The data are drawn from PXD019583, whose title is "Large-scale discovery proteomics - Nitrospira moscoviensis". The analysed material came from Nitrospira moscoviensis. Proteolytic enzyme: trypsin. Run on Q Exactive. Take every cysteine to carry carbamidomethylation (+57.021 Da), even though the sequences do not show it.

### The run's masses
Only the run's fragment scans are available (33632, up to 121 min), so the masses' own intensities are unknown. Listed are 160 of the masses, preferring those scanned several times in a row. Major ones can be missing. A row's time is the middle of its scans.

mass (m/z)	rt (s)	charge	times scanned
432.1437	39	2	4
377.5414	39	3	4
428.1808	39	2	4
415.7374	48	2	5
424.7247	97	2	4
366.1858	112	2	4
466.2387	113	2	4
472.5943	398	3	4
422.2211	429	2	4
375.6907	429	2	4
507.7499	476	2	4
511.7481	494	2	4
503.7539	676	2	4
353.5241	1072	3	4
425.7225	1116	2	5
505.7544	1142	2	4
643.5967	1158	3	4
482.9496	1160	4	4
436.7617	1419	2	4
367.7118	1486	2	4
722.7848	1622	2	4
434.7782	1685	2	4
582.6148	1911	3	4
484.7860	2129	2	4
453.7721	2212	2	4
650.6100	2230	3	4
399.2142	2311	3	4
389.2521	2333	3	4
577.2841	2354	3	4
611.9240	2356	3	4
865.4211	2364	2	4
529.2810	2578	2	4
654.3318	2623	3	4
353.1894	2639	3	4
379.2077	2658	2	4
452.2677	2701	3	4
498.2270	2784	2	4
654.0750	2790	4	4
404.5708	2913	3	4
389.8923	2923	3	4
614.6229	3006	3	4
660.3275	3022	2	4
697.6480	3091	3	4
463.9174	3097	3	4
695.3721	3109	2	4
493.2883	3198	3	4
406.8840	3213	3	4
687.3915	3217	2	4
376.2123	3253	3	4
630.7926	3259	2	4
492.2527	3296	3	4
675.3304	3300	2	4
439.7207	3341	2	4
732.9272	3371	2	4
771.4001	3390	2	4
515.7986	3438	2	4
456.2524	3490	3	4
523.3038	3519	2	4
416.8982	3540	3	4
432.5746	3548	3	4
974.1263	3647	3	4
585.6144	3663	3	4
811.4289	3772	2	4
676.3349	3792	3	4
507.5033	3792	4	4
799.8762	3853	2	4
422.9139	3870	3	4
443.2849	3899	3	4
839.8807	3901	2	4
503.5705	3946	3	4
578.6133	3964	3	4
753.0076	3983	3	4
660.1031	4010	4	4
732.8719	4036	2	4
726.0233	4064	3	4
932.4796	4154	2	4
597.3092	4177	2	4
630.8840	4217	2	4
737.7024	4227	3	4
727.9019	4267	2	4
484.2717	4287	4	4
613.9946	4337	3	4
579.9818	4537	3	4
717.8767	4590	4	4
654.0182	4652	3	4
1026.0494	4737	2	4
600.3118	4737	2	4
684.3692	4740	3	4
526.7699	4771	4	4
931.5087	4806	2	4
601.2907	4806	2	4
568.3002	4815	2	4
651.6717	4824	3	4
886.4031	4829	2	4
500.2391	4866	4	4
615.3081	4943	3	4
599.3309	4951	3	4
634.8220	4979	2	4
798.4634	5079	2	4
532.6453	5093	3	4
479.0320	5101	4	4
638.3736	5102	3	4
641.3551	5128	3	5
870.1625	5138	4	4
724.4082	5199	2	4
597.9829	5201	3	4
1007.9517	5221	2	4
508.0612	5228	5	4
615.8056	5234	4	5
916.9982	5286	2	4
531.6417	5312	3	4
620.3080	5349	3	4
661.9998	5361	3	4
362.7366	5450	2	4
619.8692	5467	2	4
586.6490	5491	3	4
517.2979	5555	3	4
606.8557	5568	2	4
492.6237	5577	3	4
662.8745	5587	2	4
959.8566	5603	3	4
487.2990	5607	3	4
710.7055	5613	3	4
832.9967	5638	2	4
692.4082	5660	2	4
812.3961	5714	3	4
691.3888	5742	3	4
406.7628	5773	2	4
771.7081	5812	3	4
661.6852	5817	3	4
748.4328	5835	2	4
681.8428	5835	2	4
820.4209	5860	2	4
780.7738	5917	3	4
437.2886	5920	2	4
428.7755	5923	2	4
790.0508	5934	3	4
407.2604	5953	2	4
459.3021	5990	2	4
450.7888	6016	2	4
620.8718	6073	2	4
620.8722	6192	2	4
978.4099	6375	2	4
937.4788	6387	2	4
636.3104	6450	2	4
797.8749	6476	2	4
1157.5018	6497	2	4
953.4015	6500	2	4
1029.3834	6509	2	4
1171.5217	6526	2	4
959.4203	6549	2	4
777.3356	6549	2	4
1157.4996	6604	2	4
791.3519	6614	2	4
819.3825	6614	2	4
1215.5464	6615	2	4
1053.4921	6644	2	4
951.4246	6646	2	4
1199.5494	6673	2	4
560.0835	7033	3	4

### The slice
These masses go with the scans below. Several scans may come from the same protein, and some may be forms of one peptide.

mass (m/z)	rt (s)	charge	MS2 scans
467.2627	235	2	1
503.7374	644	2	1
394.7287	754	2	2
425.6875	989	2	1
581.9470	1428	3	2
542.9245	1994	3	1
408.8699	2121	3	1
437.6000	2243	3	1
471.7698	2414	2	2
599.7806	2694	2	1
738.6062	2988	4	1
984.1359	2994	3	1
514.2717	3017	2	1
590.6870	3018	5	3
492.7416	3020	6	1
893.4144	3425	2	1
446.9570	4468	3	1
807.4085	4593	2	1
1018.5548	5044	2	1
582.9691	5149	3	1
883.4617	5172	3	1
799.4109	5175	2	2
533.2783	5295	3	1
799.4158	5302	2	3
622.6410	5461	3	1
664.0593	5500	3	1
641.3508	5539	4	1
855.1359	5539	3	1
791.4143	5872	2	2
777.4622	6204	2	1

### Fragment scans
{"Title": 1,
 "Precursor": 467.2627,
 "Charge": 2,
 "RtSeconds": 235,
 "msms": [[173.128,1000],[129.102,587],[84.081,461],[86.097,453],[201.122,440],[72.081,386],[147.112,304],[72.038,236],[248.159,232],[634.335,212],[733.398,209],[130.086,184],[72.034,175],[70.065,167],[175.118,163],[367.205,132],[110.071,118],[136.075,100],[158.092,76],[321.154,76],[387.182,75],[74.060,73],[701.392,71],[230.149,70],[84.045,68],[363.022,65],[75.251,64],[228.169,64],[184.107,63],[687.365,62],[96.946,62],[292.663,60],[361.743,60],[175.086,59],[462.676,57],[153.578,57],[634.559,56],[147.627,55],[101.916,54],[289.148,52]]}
Likeliest peptide: SLVKEETK (95%)
Source protein: Pyruvate, phosphate dikinase (ppdK, A0A0K2GF53)
Annotated peaks: 72.081 (imm V) | 74.060 (imm T) | 84.045 (imm E-H2O) | 84.081 (imm K-NH3) | 86.097 (imm L/I) | 129.102 (y1-H2O) | 130.086 (y1-NH3) | 147.112 (y1) | 173.128 (a2) | 201.122 (b2) | 228.169 (VK internal) | 230.149 (y2-H2O) | 248.159 (y2) | 367.205 (y6(2+)) | 387.182 (KEE internal) | 634.335 (y5) | 733.398 (y6)

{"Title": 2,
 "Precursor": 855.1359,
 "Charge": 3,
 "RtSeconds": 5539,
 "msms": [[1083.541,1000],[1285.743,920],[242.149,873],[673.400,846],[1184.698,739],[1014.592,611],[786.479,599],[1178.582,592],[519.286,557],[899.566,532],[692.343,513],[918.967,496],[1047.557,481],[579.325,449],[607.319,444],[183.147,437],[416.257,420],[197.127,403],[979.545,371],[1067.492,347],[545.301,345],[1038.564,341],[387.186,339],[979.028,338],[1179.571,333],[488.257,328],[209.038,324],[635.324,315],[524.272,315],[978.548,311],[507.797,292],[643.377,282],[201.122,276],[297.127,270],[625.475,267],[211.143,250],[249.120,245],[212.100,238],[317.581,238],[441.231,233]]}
Likeliest peptide: IQVEHPITEMVTGIDLIKEQIR with an M+1 precursor (99%)
Source protein: Biotin carboxylase (accC, A0A0K2GCB2)
Annotated peaks: 183.147 (PI-CO internal) | 201.122 (VT internal) | 211.143 (PI internal) | 242.149 (b2) | 387.186 (TGID internal) | 416.257 (y3) | 441.231 (PITE internal) | 507.797 (y8(2+)) | 524.272 (b9(2+)) | 545.301 (y4) | 579.325 (a5) | 607.319 (b5) | 643.377 (y11(2+)) | 673.400 (y5) | 786.479 (y6) | 899.566 (y7) | 978.548 (y17(2+)) | 1014.592 (y8) | 1038.564 (y18-NH3(2+)) | 1047.557 (b9) | 1178.582 (b10) | 1184.698 (y10) | 1285.743 (y11)

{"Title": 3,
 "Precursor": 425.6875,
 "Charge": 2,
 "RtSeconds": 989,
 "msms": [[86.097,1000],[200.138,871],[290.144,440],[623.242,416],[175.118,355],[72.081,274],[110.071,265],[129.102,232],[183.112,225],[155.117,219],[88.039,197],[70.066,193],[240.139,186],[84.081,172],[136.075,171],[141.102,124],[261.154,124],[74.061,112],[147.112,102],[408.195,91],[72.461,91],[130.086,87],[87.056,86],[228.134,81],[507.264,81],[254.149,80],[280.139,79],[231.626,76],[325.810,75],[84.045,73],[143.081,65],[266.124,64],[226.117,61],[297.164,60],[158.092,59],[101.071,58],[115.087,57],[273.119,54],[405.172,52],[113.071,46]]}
Likeliest peptide: NISMDDR (99%)
Source protein: Uncharacterized protein (NITMOv2_3920, A0A0K2GH70)
Annotated peaks: 86.097 (imm L/I) | 87.056 (a1) | 88.039 (imm D) | 158.092 (y1-NH3) | 175.118 (y1) | 200.138 (a2) | 228.134 (b2) | 273.119 (y2-NH3) | 290.144 (y2) | 405.172 (y3) | 623.242 (y5)

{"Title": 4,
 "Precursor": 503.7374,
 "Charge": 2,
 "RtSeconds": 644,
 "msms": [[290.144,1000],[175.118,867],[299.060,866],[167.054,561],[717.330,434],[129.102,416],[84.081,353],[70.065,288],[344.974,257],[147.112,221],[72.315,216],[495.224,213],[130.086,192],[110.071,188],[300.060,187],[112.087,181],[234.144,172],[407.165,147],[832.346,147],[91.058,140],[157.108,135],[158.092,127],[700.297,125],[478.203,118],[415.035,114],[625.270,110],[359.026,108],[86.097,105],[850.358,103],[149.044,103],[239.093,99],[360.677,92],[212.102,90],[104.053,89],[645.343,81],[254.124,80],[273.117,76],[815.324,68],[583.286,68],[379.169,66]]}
Likeliest peptide: RNISMDDR (90%)
Source protein: Uncharacterized protein (NITMOv2_3920, A0A0K2GH70)
Annotated peaks: 86.097 (imm L/I) | 104.053 (imm M) | 112.087 (imm R-NH3) | 157.108 (y1-H2O) | 158.092 (y1-NH3) | 175.118 (y1) | 254.124 (b2-NH3) | 273.117 (y2-NH3) | 290.144 (y2) | 495.224 (prec-NH3(2+)) | 700.297 (b6-NH3) | 717.330 (b6) | 815.324 (b7-NH3) | 832.346 (b7) | 850.358 (y7)

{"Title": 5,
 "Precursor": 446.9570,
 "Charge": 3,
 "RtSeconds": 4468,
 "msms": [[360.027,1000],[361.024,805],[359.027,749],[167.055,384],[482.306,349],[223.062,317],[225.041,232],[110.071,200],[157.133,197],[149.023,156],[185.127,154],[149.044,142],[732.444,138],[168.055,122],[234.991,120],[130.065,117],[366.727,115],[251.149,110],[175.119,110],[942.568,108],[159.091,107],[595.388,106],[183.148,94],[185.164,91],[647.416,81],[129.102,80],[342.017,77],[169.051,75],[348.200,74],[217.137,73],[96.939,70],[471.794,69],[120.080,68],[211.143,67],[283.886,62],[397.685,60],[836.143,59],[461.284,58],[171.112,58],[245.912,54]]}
Likeliest peptide: LAVLPIHLPPLR (99%)
Source protein: Sensory sigma-54 dependent transcriptional regulator (NITMOv2_3989, A0A0K2GHD5)
Annotated peaks: 110.071 (imm H) | 157.133 (a2) | 175.119 (y1) | 185.127 (b2) | 348.200 (PIH internal) | 366.727 (y6(2+)) | 461.284 (LPIH internal) | 471.794 (y8(2+)) | 482.306 (y4) | 595.388 (y5) | 732.444 (y6)

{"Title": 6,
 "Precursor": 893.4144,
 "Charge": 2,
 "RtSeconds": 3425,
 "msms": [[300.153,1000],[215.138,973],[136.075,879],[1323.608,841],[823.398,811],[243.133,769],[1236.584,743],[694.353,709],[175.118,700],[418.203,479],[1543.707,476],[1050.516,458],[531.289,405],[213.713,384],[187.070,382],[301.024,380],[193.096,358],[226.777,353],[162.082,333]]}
Likeliest peptide: IEGYSGEQVEYLNER (99%)
Source protein: Putative Toluene tolerance-type auxiliary component of ABC-type transport system (NITMOv2_3929, A0A0K2GHH4)
Annotated peaks: 136.075 (imm Y) | 175.118 (y1) | 187.070 (EG internal) | 215.138 (a2) | 243.133 (b2) | 300.153 (b3) | 418.203 (y3) | 531.289 (y4) | 694.353 (y5) | 823.398 (y6) | 1050.516 (y8) | 1236.584 (y10) | 1323.608 (y11) | 1543.707 (y13)

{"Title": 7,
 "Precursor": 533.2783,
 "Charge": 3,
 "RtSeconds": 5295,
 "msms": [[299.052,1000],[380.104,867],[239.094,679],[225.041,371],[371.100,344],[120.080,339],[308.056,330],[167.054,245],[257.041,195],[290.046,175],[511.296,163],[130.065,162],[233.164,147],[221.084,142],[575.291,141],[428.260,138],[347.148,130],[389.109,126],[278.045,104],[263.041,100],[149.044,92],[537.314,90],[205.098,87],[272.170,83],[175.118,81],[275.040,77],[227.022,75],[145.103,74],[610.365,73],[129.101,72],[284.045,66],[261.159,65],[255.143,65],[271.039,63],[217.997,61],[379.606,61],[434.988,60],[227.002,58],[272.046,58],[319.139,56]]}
Likeliest peptide: FITMFGNIVM[Oxidation]GVPR (90%)
Source protein: Pyruvate, phosphate dikinase (ppdK, A0A0K2GF53)
Annotated peaks: 120.080 (imm F) | 175.118 (y1) | 233.164 (a2) | 255.143 (y2-NH3) | 261.159 (b2) | 272.170 (y2) | 428.260 (y4) | 511.296 (y5-CH4SO) | 575.291 (y5) | 610.365 (y6-CH4SO)

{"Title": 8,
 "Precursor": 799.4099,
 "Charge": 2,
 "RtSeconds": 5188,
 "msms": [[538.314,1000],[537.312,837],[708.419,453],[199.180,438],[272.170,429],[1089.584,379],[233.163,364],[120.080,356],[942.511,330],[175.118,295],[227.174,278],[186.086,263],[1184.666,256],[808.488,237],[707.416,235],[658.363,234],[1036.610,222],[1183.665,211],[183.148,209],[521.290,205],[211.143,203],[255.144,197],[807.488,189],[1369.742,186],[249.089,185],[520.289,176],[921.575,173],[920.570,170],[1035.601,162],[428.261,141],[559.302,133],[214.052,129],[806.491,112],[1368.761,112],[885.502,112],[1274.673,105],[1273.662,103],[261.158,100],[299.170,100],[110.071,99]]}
The same neutral mass as scan 7, at another charge, but 2 min earlier. A modification may sit on another residue here, which would move the fragments between the two sites. The peaks in common include that scan's b2, y1, y2 and y4.
Likeliest peptide: FITM[Oxidation]FGNIVMGVPR (99%)
Source protein: Pyruvate, phosphate dikinase (ppdK, A0A0K2GF53)
Annotated peaks: 120.080 (imm F) | 175.118 (y1) | 233.163 (a2) | 255.144 (y2-NH3) | 261.158 (b2) | 272.170 (y2) | 428.261 (y4) | 559.302 (y5) | 658.363 (y6) | 885.502 (y8) | 942.511 (y9) | 1089.584 (y10) | 1273.662 (y12-CH4SO) | 1274.673 (y12-CH4SO iso1)

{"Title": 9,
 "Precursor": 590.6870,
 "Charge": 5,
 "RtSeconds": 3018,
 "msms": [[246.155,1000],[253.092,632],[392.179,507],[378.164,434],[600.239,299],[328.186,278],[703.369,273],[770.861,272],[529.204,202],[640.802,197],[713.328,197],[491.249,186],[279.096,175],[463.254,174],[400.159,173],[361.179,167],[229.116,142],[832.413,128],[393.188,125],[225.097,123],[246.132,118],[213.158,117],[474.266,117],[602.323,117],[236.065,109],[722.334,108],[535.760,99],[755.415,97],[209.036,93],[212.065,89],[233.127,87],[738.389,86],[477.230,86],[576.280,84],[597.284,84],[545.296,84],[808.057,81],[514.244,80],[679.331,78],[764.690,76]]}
Likeliest peptide: DHFEAILDHKKEEMGVTHETQLDAR (99%)
Source protein: Pyruvate, phosphate dikinase (ppdK, A0A0K2GF53)
Annotated peaks: 225.097 (a2) | 229.116 (LD internal) | 246.155 (y2) | 253.092 (b2) | 361.179 (y3) | 400.159 (b3) | 474.266 (y4) | 529.204 (b4) | 535.760 (y9(2+)) | 600.239 (b5) | 602.323 (y5) | 679.331 (y12(2+)) | 703.369 (y6) | 713.328 (b6) | 832.413 (y7)

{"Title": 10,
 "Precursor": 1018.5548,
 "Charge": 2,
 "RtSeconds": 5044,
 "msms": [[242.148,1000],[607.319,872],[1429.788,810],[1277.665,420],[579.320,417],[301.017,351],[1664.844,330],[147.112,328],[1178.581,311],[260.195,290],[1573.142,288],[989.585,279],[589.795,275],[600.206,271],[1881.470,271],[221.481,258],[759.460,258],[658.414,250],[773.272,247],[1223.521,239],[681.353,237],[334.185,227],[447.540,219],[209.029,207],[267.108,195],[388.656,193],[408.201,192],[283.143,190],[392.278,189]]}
Likeliest peptide: IQVEHPITEMVTGIDLIK (90%)
Source protein: Biotin carboxylase (accC, A0A0K2GCB2)
Annotated peaks: 147.112 (y1) | 242.148 (b2) | 260.195 (y2) | 267.108 (EH internal) | 579.320 (a5) | 589.795 (b10(2+)) | 607.319 (b5) | 658.414 (y6) | 681.353 (b12-NH3(2+)) | 759.460 (y7) | 1178.581 (b10) | 1277.665 (b11) | 1429.788 (y13)

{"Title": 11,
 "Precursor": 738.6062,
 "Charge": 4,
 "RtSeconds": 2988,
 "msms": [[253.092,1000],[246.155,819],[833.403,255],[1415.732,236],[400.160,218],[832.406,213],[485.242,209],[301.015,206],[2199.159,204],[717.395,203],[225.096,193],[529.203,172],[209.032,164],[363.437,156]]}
Likeliest peptide: DHFEAILDHKKEEMGVTHETQLDAR with an M+2 precursor (90%)
Source protein: Pyruvate, phosphate dikinase (ppdK, A0A0K2GF53)
Annotated peaks: 225.096 (a2) | 246.155 (y2) | 253.092 (b2) | 400.160 (b3) | 485.242 (y8(2+)) | 529.203 (b4) | 832.406 (y7) | 833.403 (y7 iso1)

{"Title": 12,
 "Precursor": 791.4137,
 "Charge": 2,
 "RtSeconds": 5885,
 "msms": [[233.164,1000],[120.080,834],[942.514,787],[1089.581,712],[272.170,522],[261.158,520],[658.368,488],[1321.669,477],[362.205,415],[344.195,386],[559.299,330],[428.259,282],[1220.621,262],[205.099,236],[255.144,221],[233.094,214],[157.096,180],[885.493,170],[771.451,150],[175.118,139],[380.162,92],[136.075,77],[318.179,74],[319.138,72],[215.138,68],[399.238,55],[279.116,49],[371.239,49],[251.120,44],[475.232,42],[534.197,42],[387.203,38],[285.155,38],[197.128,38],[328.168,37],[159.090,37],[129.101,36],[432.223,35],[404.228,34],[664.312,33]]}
Compared with scan 8, the neutral mass is about 15.99 Da lighter. The peaks in common include scan 8's y1, y2, y4, y5, y6, y8, y9 and y10.
Likeliest peptide: FITMFGNIVMGVPR (99%)
Source protein: Pyruvate, phosphate dikinase (ppdK, A0A0K2GF53)
Annotated peaks: 120.080 (imm F) | 129.101 (GV-CO internal) | 157.096 (GV internal) | 175.118 (y1) | 197.128 (VP internal) | 205.099 (TM-CO internal) | 215.138 (IT internal) | 233.094 (TM internal) | 233.164 (a2) | 251.120 (MF-CO internal) | 255.144 (y2-NH3) | 261.158 (b2) | 272.170 (y2) | 279.116 (MF internal) | 285.155 (GNI internal) | 319.138 (FGN internal) | 344.195 (b3-H2O) | 362.205 (b3) | 371.239 (y3) | 380.162 (TMF internal) | 387.203 (VMGV internal) | 428.259 (y4) | 432.223 (FGNI internal) | 475.232 (b4-H2O) | 559.299 (y5) | 658.368 (y6) | 771.451 (y7) | 885.493 (y8) | 942.514 (y9) | 1089.581 (y10) | 1220.621 (y11) | 1321.669 (y12)

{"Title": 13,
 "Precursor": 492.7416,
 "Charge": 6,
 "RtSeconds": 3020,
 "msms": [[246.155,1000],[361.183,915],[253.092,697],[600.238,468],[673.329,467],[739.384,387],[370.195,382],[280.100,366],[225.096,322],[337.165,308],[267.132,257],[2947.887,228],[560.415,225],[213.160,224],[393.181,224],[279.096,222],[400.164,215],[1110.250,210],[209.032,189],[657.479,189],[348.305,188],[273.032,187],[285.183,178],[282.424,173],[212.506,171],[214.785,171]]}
Likeliest peptide: DHFEAILDHKKEEMGVTHETQLDAR with an M+2 precursor (60%)
Source protein: Pyruvate, phosphate dikinase (ppdK, A0A0K2GF53), if the peptide is right
Annotated peaks: 225.096 (a2) | 246.155 (y2) | 253.092 (b2) | 361.183 (y3) | 400.164 (b3) | 600.238 (b5)

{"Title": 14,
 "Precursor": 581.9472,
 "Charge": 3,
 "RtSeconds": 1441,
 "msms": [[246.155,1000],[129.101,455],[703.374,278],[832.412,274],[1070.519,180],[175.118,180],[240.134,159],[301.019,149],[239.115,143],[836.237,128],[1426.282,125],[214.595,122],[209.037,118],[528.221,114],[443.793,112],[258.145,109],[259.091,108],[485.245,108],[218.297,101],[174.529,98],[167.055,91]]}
Relative to scan 9, this peptide measures about 1205.58 Da lighter. The peaks in common include that scan's y2, y6 and y7.
Likeliest peptide: KEEMGVTHETQLDAR (99%)
Source protein: Pyruvate, phosphate dikinase (ppdK, A0A0K2GF53)
Annotated peaks: 175.118 (y1) | 239.115 (TH internal) | 240.134 (b2-H2O) | 246.155 (y2) | 258.145 (b2) | 259.091 (EE internal) | 485.245 (y8(2+)) | 703.374 (y6) | 832.412 (y7) | 1070.519 (y9)

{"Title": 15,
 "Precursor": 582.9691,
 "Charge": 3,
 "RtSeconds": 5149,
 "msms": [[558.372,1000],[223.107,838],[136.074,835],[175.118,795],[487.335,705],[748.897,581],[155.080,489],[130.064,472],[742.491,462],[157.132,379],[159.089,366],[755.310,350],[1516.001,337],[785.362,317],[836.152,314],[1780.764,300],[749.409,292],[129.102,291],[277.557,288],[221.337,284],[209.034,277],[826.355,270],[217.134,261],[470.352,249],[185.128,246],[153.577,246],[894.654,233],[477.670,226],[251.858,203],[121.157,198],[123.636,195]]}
Likeliest peptide: SYPPGMWDAALAALKR (90%)
Source protein: Pyruvate, phosphate dikinase (ppdK, A0A0K2GF53)
Annotated peaks: 136.074 (imm Y) | 155.080 (PG internal) | 157.132 (AL-CO internal) | 159.089 (imm W) | 175.118 (y1) | 185.128 (AL internal) | 223.107 (a2) | 487.335 (y4) | 558.372 (y5) | 742.491 (y7) | 748.897 (y14(2+))

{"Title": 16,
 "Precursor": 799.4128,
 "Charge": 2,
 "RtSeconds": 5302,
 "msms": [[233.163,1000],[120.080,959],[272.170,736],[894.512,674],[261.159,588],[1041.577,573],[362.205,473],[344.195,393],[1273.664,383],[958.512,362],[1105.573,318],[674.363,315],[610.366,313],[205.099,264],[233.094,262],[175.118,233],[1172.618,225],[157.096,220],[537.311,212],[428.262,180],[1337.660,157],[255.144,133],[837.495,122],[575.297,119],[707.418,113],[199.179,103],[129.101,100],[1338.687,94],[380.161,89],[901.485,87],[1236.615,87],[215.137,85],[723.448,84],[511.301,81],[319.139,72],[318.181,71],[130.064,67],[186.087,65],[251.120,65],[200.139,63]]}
Same neutral mass as scan 7, at another charge and at about the same time. Shared peaks include scan 7's b2, y1, y2, y4 and y5.
Likeliest peptide: FITMFGNIVM[Oxidation]GVPR (99%)
Source protein: Pyruvate, phosphate dikinase (ppdK, A0A0K2GF53)
Annotated peaks: 120.080 (imm F) | 129.101 (GV-CO internal) | 157.096 (GV internal) | 175.118 (y1) | 205.099 (TM-CO internal) | 215.137 (IT internal) | 233.094 (TM internal) | 233.163 (a2) | 255.144 (y2-NH3) | 261.159 (b2) | 272.170 (y2) | 319.139 (FGN internal) | 344.195 (b3-H2O) | 362.205 (b3) | 380.161 (TMF internal) | 428.262 (y4) | 575.297 (y5) | 610.366 (y6-CH4SO) | 674.363 (y6) | 723.448 (y7-CH4SO) | 837.495 (y8-CH4SO) | 894.512 (y9-CH4SO) | 901.485 (y8) | 958.512 (y9) | 1041.577 (y10-CH4SO) | 1105.573 (y10) | 1172.618 (y11-CH4SO) | 1236.615 (y11) | 1273.664 (y12-CH4SO) | 1337.660 (y12)

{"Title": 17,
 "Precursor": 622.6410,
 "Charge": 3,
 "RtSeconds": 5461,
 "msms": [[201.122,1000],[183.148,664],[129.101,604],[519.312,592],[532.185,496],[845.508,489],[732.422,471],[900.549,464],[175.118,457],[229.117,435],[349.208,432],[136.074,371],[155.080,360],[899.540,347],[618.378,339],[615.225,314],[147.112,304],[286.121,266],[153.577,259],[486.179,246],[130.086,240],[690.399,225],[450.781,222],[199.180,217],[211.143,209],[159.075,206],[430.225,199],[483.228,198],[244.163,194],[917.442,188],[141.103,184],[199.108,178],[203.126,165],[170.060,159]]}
Likeliest peptide: ASMPGMMDTVLNVGLTTK (90%)
Source protein: Pyruvate, phosphate dikinase (ppdK, A0A0K2GF53)
Annotated peaks: 129.101 (y1-H2O) | 130.086 (y1-NH3) | 147.112 (y1) | 159.075 (b2) | 286.121 (MPG internal) | 349.208 (y3) | 519.312 (y5) | 532.185 (PGMMD internal) | 618.378 (y6) | 732.422 (y7) | 845.508 (y8)

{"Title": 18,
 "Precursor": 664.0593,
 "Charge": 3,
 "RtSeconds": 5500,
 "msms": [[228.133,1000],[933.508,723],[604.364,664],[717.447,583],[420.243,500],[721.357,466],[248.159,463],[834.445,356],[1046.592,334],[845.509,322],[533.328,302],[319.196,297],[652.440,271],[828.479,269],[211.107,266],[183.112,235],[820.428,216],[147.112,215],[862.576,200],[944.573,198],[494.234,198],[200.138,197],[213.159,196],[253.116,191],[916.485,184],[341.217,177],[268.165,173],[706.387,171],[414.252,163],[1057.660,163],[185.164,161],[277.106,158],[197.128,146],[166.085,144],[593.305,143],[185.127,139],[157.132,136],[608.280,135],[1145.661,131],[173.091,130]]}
Likeliest peptide: INIENHLVLVQLALTATK (99%)
Source protein: Uncharacterized protein (NITMOv2_3920, A0A0K2GH70)
Annotated peaks: 147.112 (y1) | 157.132 (LA-CO internal) | 173.091 (TA internal) | 185.127 (LA internal) | 185.164 (LV-CO internal) | 200.138 (a2) | 211.107 (b2-NH3) | 213.159 (LV internal) | 228.133 (b2) | 248.159 (y2) | 319.196 (y3) | 341.217 (b3) | 414.252 (y8-H2O(2+)) | 420.243 (y4) | 494.234 (IENH internal) | 533.328 (y5) | 604.364 (y6) | 717.447 (y7) | 721.357 (b6) | 828.479 (y8-NH3) | 834.445 (b7) | 845.509 (y8) | 916.485 (b8-NH3) | 933.508 (b8) | 944.573 (y9) | 1046.592 (b9) | 1057.660 (y10) | 1145.661 (b10)

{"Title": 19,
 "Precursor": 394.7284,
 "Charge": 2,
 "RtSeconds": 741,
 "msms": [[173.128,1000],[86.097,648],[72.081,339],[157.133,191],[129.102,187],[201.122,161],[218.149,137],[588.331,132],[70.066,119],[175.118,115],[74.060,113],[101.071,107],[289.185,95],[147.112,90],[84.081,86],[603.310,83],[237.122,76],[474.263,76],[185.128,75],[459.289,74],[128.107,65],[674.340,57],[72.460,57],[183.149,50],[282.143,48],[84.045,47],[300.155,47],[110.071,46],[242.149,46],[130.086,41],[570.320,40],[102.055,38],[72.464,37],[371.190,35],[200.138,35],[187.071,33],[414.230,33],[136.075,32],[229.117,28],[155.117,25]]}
Likeliest peptide: TVEGLAAK (99%)
Source protein: Pyruvate, phosphate dikinase (ppdK, A0A0K2GF53)
Annotated peaks: 72.081 (imm V) | 74.060 (a1) | 84.045 (imm E-H2O) | 84.081 (imm K-NH3) | 86.097 (imm L/I) | 102.055 (imm E) | 129.102 (y1-H2O) | 130.086 (y1-NH3) | 147.112 (y1) | 157.133 (LA-CO internal) | 173.128 (a2) | 185.128 (LA internal) | 187.071 (EG internal) | 200.138 (y2-H2O) | 201.122 (b2) | 218.149 (y2) | 229.117 (VE internal) | 242.149 (GLA internal) | 282.143 (EGL-H2O internal) | 289.185 (y3) | 300.155 (EGL internal) | 371.190 (EGLA internal) | 459.289 (y5) | 570.320 (y6-H2O) | 588.331 (y6)

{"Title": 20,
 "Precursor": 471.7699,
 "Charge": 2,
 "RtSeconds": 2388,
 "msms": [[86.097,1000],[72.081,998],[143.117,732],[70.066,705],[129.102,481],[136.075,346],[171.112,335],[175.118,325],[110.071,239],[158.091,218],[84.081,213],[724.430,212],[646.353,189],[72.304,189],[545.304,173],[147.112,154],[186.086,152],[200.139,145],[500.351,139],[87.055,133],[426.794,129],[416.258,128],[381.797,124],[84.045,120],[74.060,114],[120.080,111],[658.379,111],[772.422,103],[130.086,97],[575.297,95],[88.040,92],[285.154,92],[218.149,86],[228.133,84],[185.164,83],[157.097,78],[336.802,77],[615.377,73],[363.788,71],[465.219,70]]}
Likeliest peptide: GINLEIQR (99%)
Source protein: Lipoprotein-releasing system, ATP-binding protein LolD (lolD, A0A0K2GCM8)
Annotated peaks: 84.045 (imm E-H2O) | 86.097 (imm L/I) | 87.055 (imm N) | 143.117 (a2) | 158.091 (y1-NH3) | 171.112 (b2) | 175.118 (y1) | 285.154 (b3) | 416.258 (y3) | 545.304 (y4) | 658.379 (y5) | 772.422 (y6)

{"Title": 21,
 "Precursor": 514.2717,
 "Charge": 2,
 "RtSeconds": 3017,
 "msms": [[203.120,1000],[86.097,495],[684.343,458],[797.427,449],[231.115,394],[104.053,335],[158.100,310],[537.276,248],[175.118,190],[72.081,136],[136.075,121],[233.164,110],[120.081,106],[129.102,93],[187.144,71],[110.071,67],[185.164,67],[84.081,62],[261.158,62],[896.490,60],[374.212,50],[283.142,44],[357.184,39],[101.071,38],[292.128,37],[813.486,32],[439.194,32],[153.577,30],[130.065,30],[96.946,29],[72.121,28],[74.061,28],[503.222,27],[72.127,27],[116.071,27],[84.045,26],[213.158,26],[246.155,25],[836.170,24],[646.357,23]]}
Likeliest peptide: MVIFYQAR (99%)
Source protein: Pentapeptide repeat protein (NITMOv2_3836, A0A0K2GGY8)
Annotated peaks: 72.081 (imm V) | 84.045 (imm Q-NH3) | 86.097 (imm L/I) | 101.071 (imm Q) | 104.053 (imm M) | 120.081 (imm F) | 136.075 (imm Y) | 175.118 (y1) | 185.164 (VI-CO internal) | 203.120 (a2) | 213.158 (VI internal) | 231.115 (b2) | 233.164 (IF-CO internal) | 246.155 (y2) | 261.158 (IF internal) | 292.128 (YQ internal) | 357.184 (y3-NH3) | 374.212 (y3) | 439.194 (FYQ internal) | 537.276 (y4) | 684.343 (y5) | 797.427 (y6) | 896.490 (y7)

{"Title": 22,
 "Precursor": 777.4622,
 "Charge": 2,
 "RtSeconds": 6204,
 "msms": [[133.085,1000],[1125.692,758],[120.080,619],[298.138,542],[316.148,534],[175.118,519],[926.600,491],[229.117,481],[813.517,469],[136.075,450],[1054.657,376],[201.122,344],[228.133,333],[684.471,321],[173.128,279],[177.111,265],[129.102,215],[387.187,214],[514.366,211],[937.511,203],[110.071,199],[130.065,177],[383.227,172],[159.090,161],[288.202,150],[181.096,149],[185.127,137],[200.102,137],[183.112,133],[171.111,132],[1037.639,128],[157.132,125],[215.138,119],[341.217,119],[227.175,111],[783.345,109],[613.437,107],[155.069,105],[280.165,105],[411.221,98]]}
Likeliest peptide: IDSIAQLEAVLLLR (99%)
Source protein: Uncharacterized protein (NITMOv2_2700, A0A0K2GDT2)
Annotated peaks: 157.132 (IA-CO internal) | 171.111 (AV internal) | 175.118 (y1) | 185.127 (IA internal) | 200.102 (AQ internal) | 201.122 (a2) | 227.175 (LL internal) | 229.117 (b2) | 288.202 (y2) | 298.138 (b3-H2O) | 316.148 (b3) | 387.187 (DSIA internal) | 411.221 (b4-H2O) | 514.366 (y4) | 613.437 (y5) | 684.471 (y6) | 813.517 (y7) | 926.600 (y8) | 1037.639 (y9-NH3) | 1054.657 (y9) | 1125.692 (y10)

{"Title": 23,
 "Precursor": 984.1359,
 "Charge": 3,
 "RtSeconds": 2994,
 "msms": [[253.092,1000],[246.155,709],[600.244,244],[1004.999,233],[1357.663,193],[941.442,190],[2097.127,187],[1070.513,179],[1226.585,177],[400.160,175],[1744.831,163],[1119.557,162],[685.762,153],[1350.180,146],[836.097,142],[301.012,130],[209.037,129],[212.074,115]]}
Likeliest peptide: DHFEAILDHKKEEMGVTHETQLDAR with an M+1 precursor (90%)
Source protein: Pyruvate, phosphate dikinase (ppdK, A0A0K2GF53)
Annotated peaks: 246.155 (y2) | 253.092 (b2) | 400.160 (b3) | 600.244 (b5) | 941.442 (b8) | 1004.999 (y17(2+)) | 1070.513 (y9) | 1357.663 (y12)

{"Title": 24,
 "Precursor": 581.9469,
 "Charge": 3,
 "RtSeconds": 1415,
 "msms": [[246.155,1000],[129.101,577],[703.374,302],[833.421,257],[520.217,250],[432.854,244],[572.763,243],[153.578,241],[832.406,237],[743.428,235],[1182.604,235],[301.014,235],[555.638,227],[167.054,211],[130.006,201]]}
The same precursor as scan 14 and at about the same time. Recurring here: that scan's y2, y6 and y7.
Likeliest peptide: KEEMGVTHETQLDAR (60%)
Source protein: Pyruvate, phosphate dikinase (ppdK, A0A0K2GF53), if the peptide is right
Annotated peaks: 246.155 (y2) | 703.374 (y6) | 832.406 (y7)

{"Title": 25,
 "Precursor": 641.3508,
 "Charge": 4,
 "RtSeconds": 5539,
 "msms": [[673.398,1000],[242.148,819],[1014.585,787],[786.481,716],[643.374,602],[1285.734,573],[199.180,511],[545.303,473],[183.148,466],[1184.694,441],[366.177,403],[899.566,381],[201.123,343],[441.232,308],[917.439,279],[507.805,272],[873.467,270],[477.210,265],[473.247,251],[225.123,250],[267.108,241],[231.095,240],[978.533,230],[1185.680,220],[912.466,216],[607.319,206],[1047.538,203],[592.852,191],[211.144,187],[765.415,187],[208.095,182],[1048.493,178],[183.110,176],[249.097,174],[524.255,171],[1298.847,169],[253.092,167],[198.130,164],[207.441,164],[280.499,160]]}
Relative to scan 10, the neutral mass is about 526.28 Da heavier. Recurring here: that scan's b2 and b5. Moved by the same mass: that scan's y1 to 673.398 (y5 here), y2 to 786.481 (y6 here), y6 to 1184.694 (y10 here), y7 to 1285.734 (y11 here).
Likeliest peptide: IQVEHPITEMVTGIDLIKEQIR (99%)
Source protein: Biotin carboxylase (accC, A0A0K2GCB2)
Annotated peaks: 183.110 (VT-H2O internal) | 183.148 (PI-CO internal) | 201.123 (VT internal) | 211.144 (PI internal) | 225.123 (b2-NH3) | 231.095 (TE internal) | 242.148 (b2) | 249.097 (EH-H2O internal) | 267.108 (EH internal) | 366.177 (VEH internal) | 441.232 (PITE internal) | 507.805 (y8(2+)) | 545.303 (y4) | 592.852 (y10(2+)) | 607.319 (b5) | 643.374 (y11(2+)) | 673.398 (y5) | 786.481 (y6) | 873.467 (y15(2+)) | 899.566 (y7) | 978.533 (y17(2+)) | 1014.585 (y8) | 1047.538 (b9) | 1184.694 (y10) | 1285.734 (y11)

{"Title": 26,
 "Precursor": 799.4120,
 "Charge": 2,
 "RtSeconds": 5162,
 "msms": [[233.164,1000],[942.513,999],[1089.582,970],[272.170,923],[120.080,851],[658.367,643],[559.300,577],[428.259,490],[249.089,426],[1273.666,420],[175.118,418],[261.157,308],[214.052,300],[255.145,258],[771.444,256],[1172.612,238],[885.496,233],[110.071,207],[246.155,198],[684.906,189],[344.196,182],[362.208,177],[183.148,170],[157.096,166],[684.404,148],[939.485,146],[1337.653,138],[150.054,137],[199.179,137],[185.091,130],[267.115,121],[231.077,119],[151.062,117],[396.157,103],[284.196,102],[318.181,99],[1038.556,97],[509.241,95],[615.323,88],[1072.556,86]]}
Same precursor as scan 16, but 2 min earlier. A modification may sit on another residue here, which would move the fragments between the two sites. The peaks in common include scan 16's b2, b3, y1, y2, y4 and y12.
Likeliest peptide: FITM[Oxidation]FGNIVMGVPR (99%)
Source protein: Pyruvate, phosphate dikinase (ppdK, A0A0K2GF53)
Annotated peaks: 120.080 (imm F) | 157.096 (GV internal) | 175.118 (y1) | 231.077 (TM[Oxidation]-H2O internal) | 233.164 (a2) | 249.089 (TM[Oxidation] internal) | 255.145 (y2-NH3) | 261.157 (b2) | 272.170 (y2) | 344.196 (b3-H2O) | 362.208 (b3) | 396.157 (TM[Oxidation]F internal) | 428.259 (y4) | 509.241 (b4) | 559.300 (y5) | 658.367 (y6) | 771.444 (y7) | 885.496 (y8) | 942.513 (y9) | 1072.556 (y10-NH3) | 1089.582 (y10) | 1172.612 (y11-CH4SO) | 1273.666 (y12-CH4SO) | 1337.653 (y12)

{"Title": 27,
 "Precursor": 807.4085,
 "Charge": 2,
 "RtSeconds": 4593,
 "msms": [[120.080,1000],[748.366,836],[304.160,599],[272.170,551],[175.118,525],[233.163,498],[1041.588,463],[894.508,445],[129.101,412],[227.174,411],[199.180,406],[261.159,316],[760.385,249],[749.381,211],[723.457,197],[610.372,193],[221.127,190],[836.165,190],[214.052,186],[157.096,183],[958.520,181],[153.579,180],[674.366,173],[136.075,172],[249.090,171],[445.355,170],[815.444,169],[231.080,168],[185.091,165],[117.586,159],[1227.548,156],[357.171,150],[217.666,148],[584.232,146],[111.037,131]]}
Compared with scan 7, the neutral mass is about 15.99 Da heavier. Shared peaks include that scan's b2, y1 and y2.
Likeliest peptide: FITM[Oxidation]FGNIVM[Oxidation]GVPR (90%)
Source protein: Pyruvate, phosphate dikinase (ppdK, A0A0K2GF53)
Annotated peaks: 120.080 (imm F) | 175.118 (y1) | 233.163 (a2) | 261.159 (b2) | 272.170 (y2) | 674.366 (y6) | 894.508 (y9-CH4SO) | 958.520 (y9) | 1041.588 (y10-CH4SO)

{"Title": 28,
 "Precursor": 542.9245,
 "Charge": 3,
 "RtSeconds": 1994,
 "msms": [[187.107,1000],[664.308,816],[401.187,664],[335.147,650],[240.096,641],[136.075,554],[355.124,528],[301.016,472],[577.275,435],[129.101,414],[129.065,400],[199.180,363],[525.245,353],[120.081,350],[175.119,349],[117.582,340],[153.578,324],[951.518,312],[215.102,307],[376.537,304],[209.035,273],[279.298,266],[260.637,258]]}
Likeliest peptide: QQDVALNGHSLECR (90%)
Source protein: Biotin carboxylase (accC, A0A0K2GCB2)
Annotated peaks: 175.119 (y1) | 240.096 (b2-NH3) | 335.147 (y2) | 355.124 (b3-NH3) | 401.187 (y6(2+)) | 577.275 (y4) | 664.308 (y5)

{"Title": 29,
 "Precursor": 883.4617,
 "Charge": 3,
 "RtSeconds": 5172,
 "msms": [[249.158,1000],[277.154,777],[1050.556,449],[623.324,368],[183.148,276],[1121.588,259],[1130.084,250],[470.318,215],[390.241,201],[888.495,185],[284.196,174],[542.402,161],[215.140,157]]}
Likeliest peptide: LYITEESCRPVLEGLCAQGLLVK (60%)
Source protein: Uncharacterized protein (NITMOv2_2700, A0A0K2GDT2), if the peptide is right
Annotated peaks: 215.140 (IT internal) | 249.158 (a2) | 277.154 (b2) | 284.196 (GLL internal) | 390.241 (b3) | 888.495 (y8) | 1130.084 (y20(2+))

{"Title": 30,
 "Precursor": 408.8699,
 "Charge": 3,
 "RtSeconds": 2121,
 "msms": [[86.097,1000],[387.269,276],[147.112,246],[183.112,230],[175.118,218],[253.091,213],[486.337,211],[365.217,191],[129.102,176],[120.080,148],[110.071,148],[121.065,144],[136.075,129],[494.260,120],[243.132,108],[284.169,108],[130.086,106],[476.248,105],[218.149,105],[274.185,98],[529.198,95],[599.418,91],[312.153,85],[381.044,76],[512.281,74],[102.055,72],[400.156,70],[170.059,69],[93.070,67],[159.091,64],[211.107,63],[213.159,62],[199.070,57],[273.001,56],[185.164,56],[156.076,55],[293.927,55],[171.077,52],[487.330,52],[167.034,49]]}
Relative to scan 9, this peptide measures about 1724.81 Da lighter. Recurring here: that scan's b2, b3 and b4.
Likeliest peptide: DHFEAILDHK (99%)
Source protein: Pyruvate, phosphate dikinase (ppdK, A0A0K2GF53)
Annotated peaks: 86.097 (imm L/I) | 102.055 (imm E) | 110.071 (imm H) | 120.080 (imm F) | 129.102 (y1-H2O) | 130.086 (y1-NH3) | 147.112 (y1) | 253.091 (b2) | 284.169 (y2) | 400.156 (b3) | 494.260 (y4-H2O) | 512.281 (y4) | 529.198 (b4)

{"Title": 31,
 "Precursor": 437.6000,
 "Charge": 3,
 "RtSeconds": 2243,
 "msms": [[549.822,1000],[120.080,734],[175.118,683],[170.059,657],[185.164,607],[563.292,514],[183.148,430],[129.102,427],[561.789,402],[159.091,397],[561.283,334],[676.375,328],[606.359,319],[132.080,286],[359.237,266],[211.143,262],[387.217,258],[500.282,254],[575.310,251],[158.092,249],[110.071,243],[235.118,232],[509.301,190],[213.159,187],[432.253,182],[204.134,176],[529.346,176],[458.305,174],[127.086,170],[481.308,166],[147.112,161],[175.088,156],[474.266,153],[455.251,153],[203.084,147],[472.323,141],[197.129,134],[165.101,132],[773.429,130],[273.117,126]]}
Likeliest peptide: VLVANRGEIALR (99%)
Source protein: Biotin carboxylase (accC, A0A0K2GCB2)
Annotated peaks: 158.092 (y1-NH3) | 175.118 (y1) | 185.164 (a2) | 213.159 (b2) | 359.237 (y3) | 472.323 (y4) | 500.282 (y9(2+)) | 549.822 (y10(2+)) | 606.359 (y11(2+))

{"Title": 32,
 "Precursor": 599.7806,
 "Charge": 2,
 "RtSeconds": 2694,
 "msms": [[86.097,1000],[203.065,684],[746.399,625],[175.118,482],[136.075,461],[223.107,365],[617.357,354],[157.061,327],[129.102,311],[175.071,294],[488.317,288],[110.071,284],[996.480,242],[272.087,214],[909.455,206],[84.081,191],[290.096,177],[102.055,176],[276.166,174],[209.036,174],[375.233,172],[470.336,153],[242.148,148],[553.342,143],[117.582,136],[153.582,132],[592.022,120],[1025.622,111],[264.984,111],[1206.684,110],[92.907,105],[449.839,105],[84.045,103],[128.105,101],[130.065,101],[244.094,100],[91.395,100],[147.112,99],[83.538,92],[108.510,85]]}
Likeliest peptide: SDSYEELVTR (99%)
Source protein: Putative Toluene tolerance-type auxiliary component of ABC-type transport system (NITMOv2_3929, A0A0K2GHH4)
Annotated peaks: 84.045 (imm E-H2O) | 86.097 (imm L/I) | 102.055 (imm E) | 136.075 (imm Y) | 175.071 (a2) | 175.118 (y1) | 203.065 (b2) | 272.087 (b3-H2O) | 276.166 (y2) | 290.096 (b3) | 375.233 (y3) | 488.317 (y4) | 617.357 (y5) | 746.399 (y6) | 909.455 (y7)

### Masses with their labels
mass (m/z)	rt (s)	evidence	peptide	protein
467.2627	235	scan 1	SLVKEETK	ppdK
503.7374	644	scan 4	RNISMDDR	Uncharacterized protein (A0A0K2GH70)
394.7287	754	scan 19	TVEGLAAK	ppdK
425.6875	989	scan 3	NISMDDR	Uncharacterized protein (A0A0K2GH70)
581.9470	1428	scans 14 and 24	KEEMGVTHETQLDAR	ppdK
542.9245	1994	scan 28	QQDVALNGHSLECR	accC
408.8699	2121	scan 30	DHFEAILDHK	ppdK
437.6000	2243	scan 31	VLVANRGEIALR	accC
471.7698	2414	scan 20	GINLEIQR	lolD
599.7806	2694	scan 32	SDSYEELVTR	Putative Toluene tolerance-type auxiliary component of ABC-type transport system (A0A0K2GHH4)
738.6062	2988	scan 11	DHFEAILDHKKEEMGVTHETQLDAR with an M+2 precursor	ppdK
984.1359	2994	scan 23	DHFEAILDHKKEEMGVTHETQLDAR with an M+1 precursor	ppdK
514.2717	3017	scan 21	MVIFYQAR	Pentapeptide repeat protein (A0A0K2GGY8)
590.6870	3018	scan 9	DHFEAILDHKKEEMGVTHETQLDAR	ppdK
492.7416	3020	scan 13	DHFEAILDHKKEEMGVTHETQLDAR with an M+2 precursor (uncertain)	ppdK, if the peptide is right
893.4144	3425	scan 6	IEGYSGEQVEYLNER	Putative Toluene tolerance-type auxiliary component of ABC-type transport system (A0A0K2GHH4)
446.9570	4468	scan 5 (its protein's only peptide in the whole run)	LAVLPIHLPPLR	Sensory sigma-54 dependent transcriptional regulator (A0A0K2GHD5) (rests on one peptide)
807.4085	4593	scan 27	FITM[Oxidation]FGNIVM[Oxidation]GVPR	ppdK
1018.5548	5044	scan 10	IQVEHPITEMVTGIDLIK	accC
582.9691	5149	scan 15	SYPPGMWDAALAALKR	ppdK
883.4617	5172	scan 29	LYITEESCRPVLEGLCAQGLLVK (uncertain)	Uncharacterized protein (A0A0K2GDT2), if the peptide is right
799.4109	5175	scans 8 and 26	FITM[Oxidation]FGNIVMGVPR	ppdK
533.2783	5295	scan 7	FITMFGNIVM[Oxidation]GVPR	ppdK
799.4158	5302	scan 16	FITMFGNIVM[Oxidation]GVPR	ppdK
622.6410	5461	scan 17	ASMPGMMDTVLNVGLTTK	ppdK
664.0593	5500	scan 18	INIENHLVLVQLALTATK	Uncharacterized protein (A0A0K2GH70)
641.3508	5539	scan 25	IQVEHPITEMVTGIDLIKEQIR	accC
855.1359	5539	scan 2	IQVEHPITEMVTGIDLIKEQIR with an M+1 precursor	accC
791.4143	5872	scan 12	FITMFGNIVMGVPR	ppdK
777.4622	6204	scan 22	IDSIAQLEAVLLLR	Uncharacterized protein (A0A0K2GDT2)

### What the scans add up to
- Scans 1, 7, 8, 9, 11, 12, 14, 15, 16, 17, 19, 23, 26, 27 and 30: 8 peptides of Pyruvate, phosphate dikinase (ppdK, A0A0K2GF53). These scans cover residues 61-76, 102-127, 141-179 and 190-197 of its 935 residues. Scans 13 and 24 may belong here too.
- Scans 2, 10, 25, 28 and 31: 4 peptides of Biotin carboxylase (accC, A0A0K2GCB2). These scans cover residues 5-16, 293-314 and 325-338 of its 446 residues.
- Scans 3, 4 and 18: 3 peptides of Uncharacterized protein (NITMOv2_3920, A0A0K2GH70). These scans cover residues 26-51 of its 63 residues.
- Scans 6 and 32: 2 peptides of Putative Toluene tolerance-type auxiliary component of ABC-type transport system (NITMOv2_3929, A0A0K2GHH4). These scans cover residues 102-116 and 174-183 of its 197 residues.